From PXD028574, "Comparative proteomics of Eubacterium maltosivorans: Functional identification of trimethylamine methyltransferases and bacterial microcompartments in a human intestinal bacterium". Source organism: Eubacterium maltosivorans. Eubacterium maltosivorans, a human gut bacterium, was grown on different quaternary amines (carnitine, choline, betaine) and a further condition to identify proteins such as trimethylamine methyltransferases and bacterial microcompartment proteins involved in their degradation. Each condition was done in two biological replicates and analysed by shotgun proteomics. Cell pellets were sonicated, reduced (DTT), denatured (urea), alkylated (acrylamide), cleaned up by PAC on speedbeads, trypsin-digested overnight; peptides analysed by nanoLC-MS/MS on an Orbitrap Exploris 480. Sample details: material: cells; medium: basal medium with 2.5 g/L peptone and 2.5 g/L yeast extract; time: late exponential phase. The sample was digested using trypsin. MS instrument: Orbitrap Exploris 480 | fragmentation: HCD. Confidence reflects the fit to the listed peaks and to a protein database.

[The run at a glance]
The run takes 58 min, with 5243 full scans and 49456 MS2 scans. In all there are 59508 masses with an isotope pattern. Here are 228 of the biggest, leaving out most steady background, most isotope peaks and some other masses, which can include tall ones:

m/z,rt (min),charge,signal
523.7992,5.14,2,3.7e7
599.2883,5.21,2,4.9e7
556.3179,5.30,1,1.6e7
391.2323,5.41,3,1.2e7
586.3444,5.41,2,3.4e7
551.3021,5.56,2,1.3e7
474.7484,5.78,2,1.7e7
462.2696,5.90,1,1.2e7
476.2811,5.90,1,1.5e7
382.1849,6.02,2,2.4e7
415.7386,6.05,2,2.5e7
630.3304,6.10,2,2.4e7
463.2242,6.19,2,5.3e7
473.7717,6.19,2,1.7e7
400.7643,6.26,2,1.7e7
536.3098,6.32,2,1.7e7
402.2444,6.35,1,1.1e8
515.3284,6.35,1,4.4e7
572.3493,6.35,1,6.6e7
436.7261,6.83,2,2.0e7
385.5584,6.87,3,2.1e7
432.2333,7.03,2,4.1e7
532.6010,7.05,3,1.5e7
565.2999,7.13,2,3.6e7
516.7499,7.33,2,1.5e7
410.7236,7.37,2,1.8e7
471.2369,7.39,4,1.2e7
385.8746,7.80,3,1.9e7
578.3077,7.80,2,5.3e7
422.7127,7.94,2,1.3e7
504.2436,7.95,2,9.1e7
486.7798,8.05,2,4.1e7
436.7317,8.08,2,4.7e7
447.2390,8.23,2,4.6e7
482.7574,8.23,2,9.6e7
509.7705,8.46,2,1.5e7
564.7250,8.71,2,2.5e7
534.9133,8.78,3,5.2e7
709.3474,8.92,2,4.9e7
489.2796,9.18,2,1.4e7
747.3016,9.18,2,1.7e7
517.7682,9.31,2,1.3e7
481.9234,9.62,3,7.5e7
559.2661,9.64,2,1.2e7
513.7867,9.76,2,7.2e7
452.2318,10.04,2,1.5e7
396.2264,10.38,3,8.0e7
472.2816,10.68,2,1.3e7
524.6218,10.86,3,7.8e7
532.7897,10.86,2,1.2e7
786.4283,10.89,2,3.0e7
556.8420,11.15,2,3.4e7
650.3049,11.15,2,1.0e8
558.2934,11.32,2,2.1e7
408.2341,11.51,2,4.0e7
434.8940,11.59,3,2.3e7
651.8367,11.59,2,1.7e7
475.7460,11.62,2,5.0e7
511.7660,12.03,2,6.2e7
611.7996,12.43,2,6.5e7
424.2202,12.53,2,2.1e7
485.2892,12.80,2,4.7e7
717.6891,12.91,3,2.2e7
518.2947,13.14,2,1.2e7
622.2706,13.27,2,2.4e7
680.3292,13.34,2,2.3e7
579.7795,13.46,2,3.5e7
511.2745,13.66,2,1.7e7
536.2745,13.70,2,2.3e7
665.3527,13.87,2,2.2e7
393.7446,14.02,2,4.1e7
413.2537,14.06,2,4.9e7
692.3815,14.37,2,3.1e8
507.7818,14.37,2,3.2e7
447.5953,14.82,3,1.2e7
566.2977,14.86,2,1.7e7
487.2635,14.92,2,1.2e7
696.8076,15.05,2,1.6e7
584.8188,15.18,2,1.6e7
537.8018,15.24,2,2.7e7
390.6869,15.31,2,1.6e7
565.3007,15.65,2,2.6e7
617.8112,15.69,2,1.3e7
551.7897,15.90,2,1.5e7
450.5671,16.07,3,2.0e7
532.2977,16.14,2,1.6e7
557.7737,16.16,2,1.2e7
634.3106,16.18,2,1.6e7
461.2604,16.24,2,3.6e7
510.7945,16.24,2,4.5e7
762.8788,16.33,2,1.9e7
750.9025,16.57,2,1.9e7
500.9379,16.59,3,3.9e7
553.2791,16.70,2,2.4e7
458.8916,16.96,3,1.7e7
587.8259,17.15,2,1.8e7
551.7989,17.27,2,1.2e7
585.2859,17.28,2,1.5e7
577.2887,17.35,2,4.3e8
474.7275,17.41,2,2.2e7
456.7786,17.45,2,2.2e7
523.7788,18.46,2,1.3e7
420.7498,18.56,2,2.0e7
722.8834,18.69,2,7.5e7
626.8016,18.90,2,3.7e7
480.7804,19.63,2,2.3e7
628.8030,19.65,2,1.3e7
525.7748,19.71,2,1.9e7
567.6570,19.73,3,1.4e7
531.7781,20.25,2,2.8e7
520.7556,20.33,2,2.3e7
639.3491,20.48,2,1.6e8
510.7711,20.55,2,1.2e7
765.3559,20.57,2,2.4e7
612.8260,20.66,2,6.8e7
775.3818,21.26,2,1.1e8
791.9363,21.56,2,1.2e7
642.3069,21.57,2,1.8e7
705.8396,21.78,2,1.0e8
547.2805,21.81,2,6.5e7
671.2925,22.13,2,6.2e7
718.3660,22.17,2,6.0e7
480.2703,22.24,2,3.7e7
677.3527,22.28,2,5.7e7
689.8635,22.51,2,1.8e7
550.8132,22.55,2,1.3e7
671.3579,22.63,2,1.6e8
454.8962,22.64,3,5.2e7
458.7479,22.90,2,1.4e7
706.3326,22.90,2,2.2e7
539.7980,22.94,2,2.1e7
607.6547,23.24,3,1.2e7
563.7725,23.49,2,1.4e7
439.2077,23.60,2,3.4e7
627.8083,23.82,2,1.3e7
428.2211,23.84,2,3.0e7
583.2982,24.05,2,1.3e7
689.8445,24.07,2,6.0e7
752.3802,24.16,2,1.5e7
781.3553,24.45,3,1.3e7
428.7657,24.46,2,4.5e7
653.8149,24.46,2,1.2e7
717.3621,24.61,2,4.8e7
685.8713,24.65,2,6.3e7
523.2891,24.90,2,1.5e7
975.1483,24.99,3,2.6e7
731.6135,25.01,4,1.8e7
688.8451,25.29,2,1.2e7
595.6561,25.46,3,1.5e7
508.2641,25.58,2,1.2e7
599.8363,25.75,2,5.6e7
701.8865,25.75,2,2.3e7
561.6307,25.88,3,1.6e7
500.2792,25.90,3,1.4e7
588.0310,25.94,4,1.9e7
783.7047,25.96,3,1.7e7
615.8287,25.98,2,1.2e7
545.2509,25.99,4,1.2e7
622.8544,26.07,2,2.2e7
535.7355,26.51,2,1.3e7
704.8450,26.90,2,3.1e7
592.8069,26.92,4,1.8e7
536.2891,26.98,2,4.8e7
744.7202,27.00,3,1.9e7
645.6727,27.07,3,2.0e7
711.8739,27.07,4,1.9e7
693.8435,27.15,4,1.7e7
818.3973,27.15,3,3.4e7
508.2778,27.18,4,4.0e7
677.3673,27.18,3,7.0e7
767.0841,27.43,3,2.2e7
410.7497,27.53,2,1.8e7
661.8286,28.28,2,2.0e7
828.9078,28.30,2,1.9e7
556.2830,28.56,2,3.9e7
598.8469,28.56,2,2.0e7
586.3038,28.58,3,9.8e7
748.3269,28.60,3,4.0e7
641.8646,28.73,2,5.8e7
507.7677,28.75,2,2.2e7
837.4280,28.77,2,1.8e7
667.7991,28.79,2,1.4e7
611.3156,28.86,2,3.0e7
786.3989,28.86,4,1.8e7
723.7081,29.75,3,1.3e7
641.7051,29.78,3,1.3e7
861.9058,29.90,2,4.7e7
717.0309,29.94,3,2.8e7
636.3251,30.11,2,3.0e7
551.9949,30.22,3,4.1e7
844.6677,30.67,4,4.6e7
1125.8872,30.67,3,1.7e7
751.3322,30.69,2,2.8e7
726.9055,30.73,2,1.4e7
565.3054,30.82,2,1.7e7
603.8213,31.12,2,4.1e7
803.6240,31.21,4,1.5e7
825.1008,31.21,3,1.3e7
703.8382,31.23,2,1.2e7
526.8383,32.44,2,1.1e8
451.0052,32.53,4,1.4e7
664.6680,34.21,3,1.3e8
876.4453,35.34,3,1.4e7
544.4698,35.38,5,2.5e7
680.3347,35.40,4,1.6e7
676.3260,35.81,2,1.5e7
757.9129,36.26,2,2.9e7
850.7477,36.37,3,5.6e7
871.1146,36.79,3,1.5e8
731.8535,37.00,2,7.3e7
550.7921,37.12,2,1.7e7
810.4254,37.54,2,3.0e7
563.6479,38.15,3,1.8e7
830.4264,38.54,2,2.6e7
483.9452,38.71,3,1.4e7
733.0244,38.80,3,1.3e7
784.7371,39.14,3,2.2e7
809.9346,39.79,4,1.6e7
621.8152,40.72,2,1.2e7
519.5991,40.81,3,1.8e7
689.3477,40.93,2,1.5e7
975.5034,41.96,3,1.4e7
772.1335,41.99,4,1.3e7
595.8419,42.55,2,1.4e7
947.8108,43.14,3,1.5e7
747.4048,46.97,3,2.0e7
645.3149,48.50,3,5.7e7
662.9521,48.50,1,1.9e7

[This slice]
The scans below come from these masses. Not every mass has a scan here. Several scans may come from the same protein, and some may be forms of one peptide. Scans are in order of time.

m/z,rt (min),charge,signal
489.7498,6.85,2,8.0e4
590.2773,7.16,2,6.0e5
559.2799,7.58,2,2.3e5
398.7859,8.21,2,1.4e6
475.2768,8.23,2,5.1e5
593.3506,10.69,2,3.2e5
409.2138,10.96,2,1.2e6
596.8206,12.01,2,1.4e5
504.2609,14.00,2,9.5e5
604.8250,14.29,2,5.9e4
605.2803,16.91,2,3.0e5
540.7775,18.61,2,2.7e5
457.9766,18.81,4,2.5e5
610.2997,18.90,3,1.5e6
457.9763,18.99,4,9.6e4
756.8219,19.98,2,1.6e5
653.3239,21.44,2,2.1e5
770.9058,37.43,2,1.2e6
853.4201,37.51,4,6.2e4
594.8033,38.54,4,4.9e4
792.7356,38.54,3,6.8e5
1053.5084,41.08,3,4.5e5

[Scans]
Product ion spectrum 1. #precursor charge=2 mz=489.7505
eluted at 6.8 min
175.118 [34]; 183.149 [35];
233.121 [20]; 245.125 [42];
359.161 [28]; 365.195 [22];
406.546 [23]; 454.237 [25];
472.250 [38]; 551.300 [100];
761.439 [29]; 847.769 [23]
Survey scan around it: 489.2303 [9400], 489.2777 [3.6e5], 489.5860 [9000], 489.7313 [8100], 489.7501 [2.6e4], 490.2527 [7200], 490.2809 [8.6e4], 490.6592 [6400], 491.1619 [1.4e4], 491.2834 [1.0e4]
Fragment ions: 175.118 [y1+], 551.300 [y5+], 761.439 [y7+]
Shortlist:
* NCPLPAHAR, 80%
Protein: Indolepyruvate oxidoreductase subunit IorA (iorA, A0A4P9C6R8), if the peptide is right

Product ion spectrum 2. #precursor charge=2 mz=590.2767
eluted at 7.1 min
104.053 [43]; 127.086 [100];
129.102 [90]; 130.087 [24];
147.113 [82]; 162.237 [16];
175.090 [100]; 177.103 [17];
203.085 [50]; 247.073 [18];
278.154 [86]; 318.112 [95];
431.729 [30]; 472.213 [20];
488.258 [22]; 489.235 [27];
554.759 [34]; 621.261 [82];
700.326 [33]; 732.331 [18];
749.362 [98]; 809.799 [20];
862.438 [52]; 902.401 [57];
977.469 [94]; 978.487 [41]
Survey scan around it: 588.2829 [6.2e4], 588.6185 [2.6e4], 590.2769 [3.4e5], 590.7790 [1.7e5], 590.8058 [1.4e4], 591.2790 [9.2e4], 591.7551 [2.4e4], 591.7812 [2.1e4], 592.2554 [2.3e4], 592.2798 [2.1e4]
Fragment ions: 104.053 [imm(M)], 129.102 [y1-H2O+], 130.087 [y1-NH3+], 147.113 [y1+], 175.090 [a2+], 203.085 [b2+], 247.073 [int MD], 278.154 [y2+], 318.112 [b3+], 431.729 [y7++], 472.213 [int KNND], 489.235 [y8++], 554.759 [y9++], 621.261 [y5+], 732.331 [y6-NH3+], 749.362 [y6+], 862.438 [y7+], 902.401 [b8+], 977.469 [y8+]
Shortlist:
* AMDIKNNDMK, 99%
Protein: Indolepyruvate oxidoreductase subunit IorA (iorA, A0A4P9C6R8)

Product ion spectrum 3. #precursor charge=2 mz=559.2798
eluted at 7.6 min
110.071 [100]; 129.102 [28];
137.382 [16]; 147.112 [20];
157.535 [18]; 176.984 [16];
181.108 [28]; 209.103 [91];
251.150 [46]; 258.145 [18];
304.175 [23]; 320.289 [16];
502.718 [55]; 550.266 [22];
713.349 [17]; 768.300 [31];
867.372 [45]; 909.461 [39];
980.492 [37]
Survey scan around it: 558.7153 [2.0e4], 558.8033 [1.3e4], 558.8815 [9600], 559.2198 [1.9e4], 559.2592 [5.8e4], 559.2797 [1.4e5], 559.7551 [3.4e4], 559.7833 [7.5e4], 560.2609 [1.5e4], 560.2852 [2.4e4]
Fragment ions: 110.071 [imm(H)], 129.102 [y1-H2O+], 147.112 [y1+], 181.108 [a2+], 209.103 [b2+], 258.145 [y2-H2O+], 304.175 [b3-H2O+], 909.461 [y7+], 980.492 [y8+]
Shortlist:
* HAIYVEEEK, 99%
Protein: Indolepyruvate oxidoreductase subunit IorA (iorA, A0A4P9C6R8)

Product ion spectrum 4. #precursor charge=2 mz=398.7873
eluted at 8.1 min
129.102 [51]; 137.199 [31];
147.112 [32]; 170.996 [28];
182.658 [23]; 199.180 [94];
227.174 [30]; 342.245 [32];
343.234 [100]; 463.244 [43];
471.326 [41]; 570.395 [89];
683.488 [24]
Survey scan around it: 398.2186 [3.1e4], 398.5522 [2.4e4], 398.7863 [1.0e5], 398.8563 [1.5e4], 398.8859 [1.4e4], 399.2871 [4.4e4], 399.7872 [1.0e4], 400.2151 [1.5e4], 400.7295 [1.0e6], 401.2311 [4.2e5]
Fragment ions: 129.102 [y1-H2O+], 147.112 [y1+], 199.180 [a2+], 227.174 [b2+], 342.245 [y6++], 343.234 [y3+], 471.326 [y4+], 570.395 [y5+], 683.488 [y6+]
Shortlist:
* LLVKPVK, 95%
Protein: Competence protein TfoX (CPZ25_019740, A0A4P9CEV3)

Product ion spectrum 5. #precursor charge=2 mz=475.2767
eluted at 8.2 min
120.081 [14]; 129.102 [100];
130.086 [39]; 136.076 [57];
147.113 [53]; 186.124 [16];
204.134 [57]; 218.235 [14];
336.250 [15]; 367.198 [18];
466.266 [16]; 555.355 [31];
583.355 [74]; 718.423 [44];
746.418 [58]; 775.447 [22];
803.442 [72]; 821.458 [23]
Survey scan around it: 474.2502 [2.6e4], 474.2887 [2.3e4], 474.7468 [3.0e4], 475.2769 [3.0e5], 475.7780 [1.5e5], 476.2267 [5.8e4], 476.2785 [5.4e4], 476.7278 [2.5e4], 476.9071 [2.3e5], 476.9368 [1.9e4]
Fragment ions: 129.102 [y1-H2O+], 130.086 [y1-NH3+], 136.076 [imm(Y)], 147.113 [y1+], 186.124 [y2-H2O+], 204.134 [y2+], 367.198 [y3+], 583.355 [b5+], 718.423 [a6+], 746.418 [b6+], 775.447 [a7+], 803.442 [b7+]
Shortlist:
* IREALYGK, 70%
Protein: Indolepyruvate oxidoreductase subunit IorA (iorA, A0A4P9C6R8), if the peptide is right

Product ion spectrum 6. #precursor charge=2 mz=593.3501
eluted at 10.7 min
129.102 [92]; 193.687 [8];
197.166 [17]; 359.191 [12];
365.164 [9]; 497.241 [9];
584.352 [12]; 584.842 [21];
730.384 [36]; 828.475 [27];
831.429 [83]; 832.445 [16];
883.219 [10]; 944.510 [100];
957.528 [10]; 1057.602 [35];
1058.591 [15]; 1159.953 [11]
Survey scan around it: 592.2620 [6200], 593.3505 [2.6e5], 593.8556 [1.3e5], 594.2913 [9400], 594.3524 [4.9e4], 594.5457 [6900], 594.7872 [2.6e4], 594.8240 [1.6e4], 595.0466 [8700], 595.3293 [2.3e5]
Fragment ions: 584.352 [prec-H2O++], 584.842 [prec-NH3++], 730.384 [y7+], 831.429 [y8+], 944.510 [y9+], 1057.602 [y10+]
Shortlist:
* KLLTGNEAIAR, 90%
Protein: Indolepyruvate oxidoreductase subunit IorA (iorA, A0A4P9C6R8)

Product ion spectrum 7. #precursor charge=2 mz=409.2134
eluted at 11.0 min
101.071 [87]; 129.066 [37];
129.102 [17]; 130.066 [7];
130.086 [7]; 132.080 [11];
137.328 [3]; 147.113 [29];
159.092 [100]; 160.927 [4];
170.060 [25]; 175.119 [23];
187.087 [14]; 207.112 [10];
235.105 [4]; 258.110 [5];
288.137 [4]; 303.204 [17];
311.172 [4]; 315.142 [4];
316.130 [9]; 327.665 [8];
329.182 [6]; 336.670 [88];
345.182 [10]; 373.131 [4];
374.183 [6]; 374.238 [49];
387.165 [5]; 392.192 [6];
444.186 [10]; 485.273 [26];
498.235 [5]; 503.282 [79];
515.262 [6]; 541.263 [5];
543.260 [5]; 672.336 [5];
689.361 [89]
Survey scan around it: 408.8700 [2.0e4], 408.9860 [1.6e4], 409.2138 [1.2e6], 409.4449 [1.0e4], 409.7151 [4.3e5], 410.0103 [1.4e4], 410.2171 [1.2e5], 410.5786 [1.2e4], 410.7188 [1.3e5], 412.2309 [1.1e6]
Fragment ions: 101.071 [a2+], 129.066 [b2+], 129.102 [y1-H2O+], 130.086 [y1-NH3+], 147.113 [y1+], 159.092 [imm(W)], 258.110 [int EAG], 303.204 [y3+], 315.142 [b3+], 316.130 [int WE], 336.670 [y6-NH3++], 345.182 [y6++], 374.238 [y4+], 387.165 [int AWE], 444.186 [b4+], 485.273 [y5-H2O+], 503.282 [y5+], 672.336 [y6-NH3+], 689.361 [y6+]
Shortlist:
* GAWEAGVK, 98%
Protein: Indolepyruvate oxidoreductase subunit IorA (iorA, A0A4P9C6R8)

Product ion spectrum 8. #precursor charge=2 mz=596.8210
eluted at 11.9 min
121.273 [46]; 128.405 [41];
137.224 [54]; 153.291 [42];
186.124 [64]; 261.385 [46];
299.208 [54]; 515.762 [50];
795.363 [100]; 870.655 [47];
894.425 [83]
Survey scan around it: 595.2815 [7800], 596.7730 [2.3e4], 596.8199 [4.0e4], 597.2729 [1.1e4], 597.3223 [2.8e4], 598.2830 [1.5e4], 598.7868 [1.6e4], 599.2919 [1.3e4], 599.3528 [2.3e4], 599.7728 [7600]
Fragment ions: 186.124 [b2+], 299.208 [b3+], 795.363 [y7+], 894.425 [y8+]
Shortlist:
* GKIVGGIYDDR, 90%
Protein: Competence protein TfoX (CPZ25_019740, A0A4P9CEV3)

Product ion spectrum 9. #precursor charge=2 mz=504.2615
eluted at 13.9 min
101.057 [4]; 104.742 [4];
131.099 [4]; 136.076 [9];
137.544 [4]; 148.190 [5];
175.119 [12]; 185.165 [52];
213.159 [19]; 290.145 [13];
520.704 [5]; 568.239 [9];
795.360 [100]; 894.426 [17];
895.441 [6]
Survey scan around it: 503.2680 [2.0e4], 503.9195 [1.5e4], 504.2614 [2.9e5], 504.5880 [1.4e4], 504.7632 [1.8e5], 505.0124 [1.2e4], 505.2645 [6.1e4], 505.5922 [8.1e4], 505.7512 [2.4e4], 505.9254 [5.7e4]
Fragment ions: 136.076 [imm(Y)], 175.119 [y1+], 185.165 [a2+], 213.159 [b2+], 290.145 [y2+], 568.239 [y4+], 795.360 [y7+], 894.426 [y8+]
Shortlist:
* IVGGIYDDR, 99%
Protein: Competence protein TfoX (CPZ25_019740, A0A4P9CEV3)

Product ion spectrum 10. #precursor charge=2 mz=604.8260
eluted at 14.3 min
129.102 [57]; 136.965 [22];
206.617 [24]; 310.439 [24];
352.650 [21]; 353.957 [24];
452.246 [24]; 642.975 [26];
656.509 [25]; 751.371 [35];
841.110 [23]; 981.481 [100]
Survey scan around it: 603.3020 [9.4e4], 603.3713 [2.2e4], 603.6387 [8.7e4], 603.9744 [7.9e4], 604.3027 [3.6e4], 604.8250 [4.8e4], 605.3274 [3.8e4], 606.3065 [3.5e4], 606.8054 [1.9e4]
Fragment ions: 751.371 [y7+], 981.481 [y9+]
Shortlist:
* KVMVAAADTFR, 60%
Protein: Signal recognition particle receptor FtsY (ftsY, A0A4P9CFI1), if the peptide is right

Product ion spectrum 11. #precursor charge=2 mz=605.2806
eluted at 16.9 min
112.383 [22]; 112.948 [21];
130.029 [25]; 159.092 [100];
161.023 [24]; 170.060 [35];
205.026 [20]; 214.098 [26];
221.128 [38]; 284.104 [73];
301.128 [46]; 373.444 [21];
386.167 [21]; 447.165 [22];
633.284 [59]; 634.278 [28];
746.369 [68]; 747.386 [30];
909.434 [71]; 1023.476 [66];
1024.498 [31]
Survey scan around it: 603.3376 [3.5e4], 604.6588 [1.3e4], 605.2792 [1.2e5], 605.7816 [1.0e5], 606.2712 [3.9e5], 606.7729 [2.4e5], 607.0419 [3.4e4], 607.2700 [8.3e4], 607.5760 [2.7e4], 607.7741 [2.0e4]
Fragment ions: 159.092 [imm(W)], 284.104 [b2-NH3+], 301.128 [b2+], 447.165 [b3-NH3+], 633.284 [y5+], 746.369 [y6+], 909.434 [y7+], 1023.476 [y8+]
Shortlist:
* WNYIEDNQK, 99%
Protein: Indolepyruvate oxidoreductase subunit IorA (iorA, A0A4P9C6R8)

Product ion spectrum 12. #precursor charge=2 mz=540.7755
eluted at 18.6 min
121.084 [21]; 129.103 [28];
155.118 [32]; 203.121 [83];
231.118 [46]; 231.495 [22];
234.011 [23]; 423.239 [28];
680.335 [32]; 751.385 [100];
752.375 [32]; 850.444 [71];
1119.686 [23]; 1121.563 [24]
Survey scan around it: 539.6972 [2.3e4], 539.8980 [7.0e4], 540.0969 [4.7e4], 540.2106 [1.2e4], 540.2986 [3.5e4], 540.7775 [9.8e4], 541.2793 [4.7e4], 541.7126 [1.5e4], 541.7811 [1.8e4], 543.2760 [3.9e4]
Fragment ions: 203.121 [a2+], 231.118 [b2+], 423.239 [y3+], 680.335 [y6+], 751.385 [y7+], 850.444 [y8+]
Shortlist:
* VMVAAADTFR, 90%
Protein: Signal recognition particle receptor FtsY (ftsY, A0A4P9CFI1)

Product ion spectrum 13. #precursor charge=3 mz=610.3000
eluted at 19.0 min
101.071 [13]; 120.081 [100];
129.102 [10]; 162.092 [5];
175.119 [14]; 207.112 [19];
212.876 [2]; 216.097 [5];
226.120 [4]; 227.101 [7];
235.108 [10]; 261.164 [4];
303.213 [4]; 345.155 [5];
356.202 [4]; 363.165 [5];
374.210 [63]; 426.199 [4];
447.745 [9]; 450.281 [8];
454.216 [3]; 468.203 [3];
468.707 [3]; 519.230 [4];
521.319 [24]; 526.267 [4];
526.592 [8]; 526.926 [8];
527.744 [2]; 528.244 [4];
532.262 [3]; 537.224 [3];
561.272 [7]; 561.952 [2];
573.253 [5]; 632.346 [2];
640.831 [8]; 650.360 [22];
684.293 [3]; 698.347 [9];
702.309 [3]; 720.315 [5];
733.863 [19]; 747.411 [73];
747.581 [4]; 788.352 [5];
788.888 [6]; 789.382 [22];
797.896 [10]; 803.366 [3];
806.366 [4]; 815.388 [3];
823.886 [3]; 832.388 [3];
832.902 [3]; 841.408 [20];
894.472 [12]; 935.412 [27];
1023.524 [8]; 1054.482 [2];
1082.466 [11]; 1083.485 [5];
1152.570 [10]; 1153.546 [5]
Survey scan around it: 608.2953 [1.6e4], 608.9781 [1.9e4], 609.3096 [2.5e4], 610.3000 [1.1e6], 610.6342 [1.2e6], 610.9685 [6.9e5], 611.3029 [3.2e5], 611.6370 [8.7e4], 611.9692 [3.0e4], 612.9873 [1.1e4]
Fragment ions: 101.071 [imm(Q)], 120.081 [imm(F)], 175.119 [y1+], 207.112 [a2+], 216.097 [int SQ], 227.101 [int PE], 235.108 [b2+], 261.164 [y4++], 303.213 [y2+], 345.155 [b3-H2O+], 363.165 [b3+], 374.210 [y6++], 447.745 [y7++], 450.281 [y3+], 468.203 [b8++], 521.319 [y4+], 532.262 [y13+++], 561.272 [y14+++], 632.346 [y5-H2O+], 640.831 [y10++], 650.360 [y5+], 698.347 [y11++], 733.863 [y12++], 747.411 [y6+], 788.352 [b7-H2O+], 788.888 [y13-H2O++], 789.382 [y13-NH3++], 797.896 [y13++], 806.366 [b7+], 832.902 [y14-NH3++], 841.408 [y14++], 894.472 [y7+], 935.412 [b8+], 1023.524 [y8+], 1054.482 [a9+], 1082.466 [b9+], 1152.570 [y9+]
Shortlist:
* FSQADKEEFPEAFKR, 99%
Protein: Indolepyruvate oxidoreductase subunit IorA (iorA, A0A4P9C6R8)

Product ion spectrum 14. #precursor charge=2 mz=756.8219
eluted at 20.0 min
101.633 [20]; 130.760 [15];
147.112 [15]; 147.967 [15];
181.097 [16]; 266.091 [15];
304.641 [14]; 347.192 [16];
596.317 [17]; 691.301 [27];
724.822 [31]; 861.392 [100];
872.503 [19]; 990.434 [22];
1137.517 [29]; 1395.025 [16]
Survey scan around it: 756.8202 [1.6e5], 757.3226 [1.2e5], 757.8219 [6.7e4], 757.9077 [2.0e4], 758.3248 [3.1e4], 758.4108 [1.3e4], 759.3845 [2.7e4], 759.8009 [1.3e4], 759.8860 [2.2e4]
Fragment ions: 147.112 [y1+], 347.192 [y3+], 691.301 [y12++], 724.822 [prec-CH4SO++], 861.392 [y8+], 990.434 [y9+]
Shortlist:
* MPM(ox)FEPSDSQEAK, 95%
Protein: Indolepyruvate oxidoreductase subunit IorA (iorA, A0A4P9C6R8)

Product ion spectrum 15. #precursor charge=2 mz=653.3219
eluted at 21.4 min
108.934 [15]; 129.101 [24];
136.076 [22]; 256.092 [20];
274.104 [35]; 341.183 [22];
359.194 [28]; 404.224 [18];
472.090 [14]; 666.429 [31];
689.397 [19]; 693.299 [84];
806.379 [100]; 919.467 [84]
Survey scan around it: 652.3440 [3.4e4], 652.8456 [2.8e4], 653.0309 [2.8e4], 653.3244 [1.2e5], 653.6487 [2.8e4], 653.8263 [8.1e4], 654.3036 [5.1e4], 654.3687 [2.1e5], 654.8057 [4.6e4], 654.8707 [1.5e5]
Fragment ions: 256.092 [b3-H2O+], 274.104 [b3+], 404.224 [y4+], 693.299 [y6+], 806.379 [y7+], 919.467 [y8+]
Shortlist:
* GTDILLC(pam)DTAGR, 40%
Protein: Signal recognition particle receptor FtsY (ftsY, A0A4P9CFI1), if the peptide is right

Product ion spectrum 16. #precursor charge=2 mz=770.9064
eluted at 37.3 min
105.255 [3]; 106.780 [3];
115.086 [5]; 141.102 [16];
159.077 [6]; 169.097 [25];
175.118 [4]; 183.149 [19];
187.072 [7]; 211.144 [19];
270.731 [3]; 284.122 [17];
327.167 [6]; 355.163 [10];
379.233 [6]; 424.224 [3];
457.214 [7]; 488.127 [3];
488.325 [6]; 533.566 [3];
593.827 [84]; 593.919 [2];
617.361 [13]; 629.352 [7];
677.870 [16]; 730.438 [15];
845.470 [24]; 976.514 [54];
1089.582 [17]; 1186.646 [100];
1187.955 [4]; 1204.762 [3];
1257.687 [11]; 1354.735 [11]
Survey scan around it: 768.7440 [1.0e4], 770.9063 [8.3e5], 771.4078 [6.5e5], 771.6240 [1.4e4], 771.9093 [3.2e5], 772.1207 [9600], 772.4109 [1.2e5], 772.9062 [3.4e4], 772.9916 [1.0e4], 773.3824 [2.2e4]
Fragment ions: 141.102 [int PA-CO], 159.077 [a2+], 169.097 [int PA], 175.118 [y1+], 183.149 [int PI-CO], 187.072 [b2+], 211.144 [int PI], 284.122 [b3+], 327.167 [a4+], 355.163 [b4+], 379.233 [int PAPI], 457.214 [int PIMD], 488.325 [y4+], 593.827 [y10++], 617.361 [y5+], 629.352 [y11++], 677.870 [y12++], 730.438 [y6+], 845.470 [y7+], 976.514 [y8+], 1089.582 [y9+], 1186.646 [y10+], 1257.687 [y11+], 1354.735 [y12+]
Shortlist:
* GEPAPIMDIETIVR, 99%
Protein: Indolepyruvate oxidoreductase subunit IorA (iorA, A0A4P9C6R8)

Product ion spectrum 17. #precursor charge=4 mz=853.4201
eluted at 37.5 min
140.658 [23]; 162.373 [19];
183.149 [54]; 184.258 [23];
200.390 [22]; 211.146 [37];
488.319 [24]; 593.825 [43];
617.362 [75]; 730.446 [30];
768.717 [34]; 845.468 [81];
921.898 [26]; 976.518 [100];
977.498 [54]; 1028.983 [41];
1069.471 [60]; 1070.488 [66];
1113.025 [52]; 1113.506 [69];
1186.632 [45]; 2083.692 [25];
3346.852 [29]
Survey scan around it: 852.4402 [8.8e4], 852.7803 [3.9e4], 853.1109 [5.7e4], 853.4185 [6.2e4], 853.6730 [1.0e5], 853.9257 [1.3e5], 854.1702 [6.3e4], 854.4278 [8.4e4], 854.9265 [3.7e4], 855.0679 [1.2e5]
Against scan 16, the neutral mass is about 1869.85 Da heavier. Shared peaks include that scan's y4+, y5+, y6+, y7+, y8+, y10+ and y10++.
Fragment ions: 488.319 [y4+], 593.825 [y10++], 617.362 [y5+], 730.446 [y6+], 845.468 [y7+], 976.518 [y8+], 1028.983 [b20++], 1069.471 [b10+], 1113.025 [b22++], 1186.632 [y10+]
Shortlist:
* ITGMTGHQENPGSGFDLKGEPAPIMDIETIVR, 90%
Protein: Indolepyruvate oxidoreductase subunit IorA (iorA, A0A4P9C6R8)

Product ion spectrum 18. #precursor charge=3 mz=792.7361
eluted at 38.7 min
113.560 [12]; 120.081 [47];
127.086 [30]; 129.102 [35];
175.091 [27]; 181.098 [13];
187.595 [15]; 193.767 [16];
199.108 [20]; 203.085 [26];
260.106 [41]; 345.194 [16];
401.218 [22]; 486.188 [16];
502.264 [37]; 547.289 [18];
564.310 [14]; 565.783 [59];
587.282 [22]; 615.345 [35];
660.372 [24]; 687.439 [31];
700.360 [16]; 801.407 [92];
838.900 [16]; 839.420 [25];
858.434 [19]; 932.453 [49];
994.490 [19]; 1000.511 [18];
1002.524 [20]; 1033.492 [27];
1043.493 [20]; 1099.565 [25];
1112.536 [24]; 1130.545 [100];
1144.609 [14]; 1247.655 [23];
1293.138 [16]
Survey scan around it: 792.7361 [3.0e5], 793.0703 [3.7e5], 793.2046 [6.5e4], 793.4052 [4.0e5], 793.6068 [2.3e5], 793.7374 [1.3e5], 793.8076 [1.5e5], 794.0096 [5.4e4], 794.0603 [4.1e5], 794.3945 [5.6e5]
Fragment ions: 120.081 [imm(F)], 175.091 [a2+], 181.098 [int PT-H2O], 199.108 [int PT], 203.085 [b2+], 260.106 [b3+], 401.218 [y3+], 502.264 [y4+], 565.783 [y10++], 587.282 [b6+], 615.345 [y5+], 700.360 [b7+], 801.407 [y7+], 932.453 [y8+], 1000.511 [b10+], 1002.524 [y18++], 1033.492 [y9+], 1099.565 [b11+], 1112.536 [y10-H2O+], 1130.545 [y10+]
Shortlist:
* AMGIDVIGKDVFPTMGELTPER, 99%
Protein: Indolepyruvate oxidoreductase subunit IorA (iorA, A0A4P9C6R8)

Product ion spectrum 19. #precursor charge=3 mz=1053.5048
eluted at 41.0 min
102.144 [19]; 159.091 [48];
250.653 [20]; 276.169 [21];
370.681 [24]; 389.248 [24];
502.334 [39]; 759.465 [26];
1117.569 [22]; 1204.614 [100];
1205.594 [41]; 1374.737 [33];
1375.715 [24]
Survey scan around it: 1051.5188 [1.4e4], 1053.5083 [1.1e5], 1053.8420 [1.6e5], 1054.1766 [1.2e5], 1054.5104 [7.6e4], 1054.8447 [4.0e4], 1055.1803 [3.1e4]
Fragment ions: 159.091 [imm(W)], 276.169 [y2+], 389.248 [y3+], 502.334 [y4+], 759.465 [y7+], 1117.569 [y10+], 1204.614 [y11+], 1374.737 [y13+]
Shortlist:
* TVDPNNLEETDAALDWGLSNDEASVIITR, 90%
Protein: Indolepyruvate oxidoreductase subunit IorA (iorA, A0A4P9C6R8)

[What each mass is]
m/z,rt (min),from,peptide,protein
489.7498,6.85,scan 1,NCPLPAHAR (uncertain),"iorA, if the peptide is right"
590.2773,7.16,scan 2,AMDIKNNDMK,iorA
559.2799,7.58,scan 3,HAIYVEEEK,iorA
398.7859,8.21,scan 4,LLVKPVK,Competence protein TfoX (A0A4P9CEV3)
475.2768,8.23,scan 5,IREALYGK (uncertain),"iorA, if the peptide is right"
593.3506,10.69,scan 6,KLLTGNEAIAR,iorA
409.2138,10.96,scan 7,GAWEAGVK,iorA
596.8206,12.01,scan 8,GKIVGGIYDDR,Competence protein TfoX (A0A4P9CEV3)
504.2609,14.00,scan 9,IVGGIYDDR,Competence protein TfoX (A0A4P9CEV3)
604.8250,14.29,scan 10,KVMVAAADTFR (uncertain),"ftsY, if the peptide is right"
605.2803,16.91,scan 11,WNYIEDNQK,iorA
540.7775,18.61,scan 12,VMVAAADTFR,ftsY
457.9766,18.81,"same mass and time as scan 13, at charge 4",FSQADKEEFPEAFKR,iorA
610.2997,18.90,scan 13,FSQADKEEFPEAFKR,iorA
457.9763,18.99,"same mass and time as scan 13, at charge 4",FSQADKEEFPEAFKR,iorA
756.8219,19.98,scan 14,MPM(ox)FEPSDSQEAK,iorA
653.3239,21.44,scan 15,GTDILLC(pam)DTAGR (only a guess),"ftsY, if the peptide is right"
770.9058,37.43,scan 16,GEPAPIMDIETIVR,iorA
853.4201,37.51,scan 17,ITGMTGHQENPGSGFDLKGEPAPIMDIETIVR,iorA
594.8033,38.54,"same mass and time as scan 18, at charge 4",AMGIDVIGKDVFPTMGELTPER,iorA
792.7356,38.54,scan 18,AMGIDVIGKDVFPTMGELTPER,iorA
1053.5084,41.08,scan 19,TVDPNNLEETDAALDWGLSNDEASVIITR,iorA

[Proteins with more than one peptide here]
- Scans 2, 3, 6, 7, 11, 13, 14, 16, 17, 18 and 19: 11 peptides of Indolepyruvate oxidoreductase subunit IorA (iorA, A0A4P9C6R8). These scans cover residues 3-21, 125-137, 219-227, 291-312, 397-406, 443-474, 483-511, 519-533 and 586-594 of its 594 residues. Scans 1 and 5 may belong here too.
- Scans 4, 8 and 9: 3 peptides of Competence protein TfoX (CPZ25_019740, A0A4P9CEV3). These scans cover residues 36-53 of its 106 residues.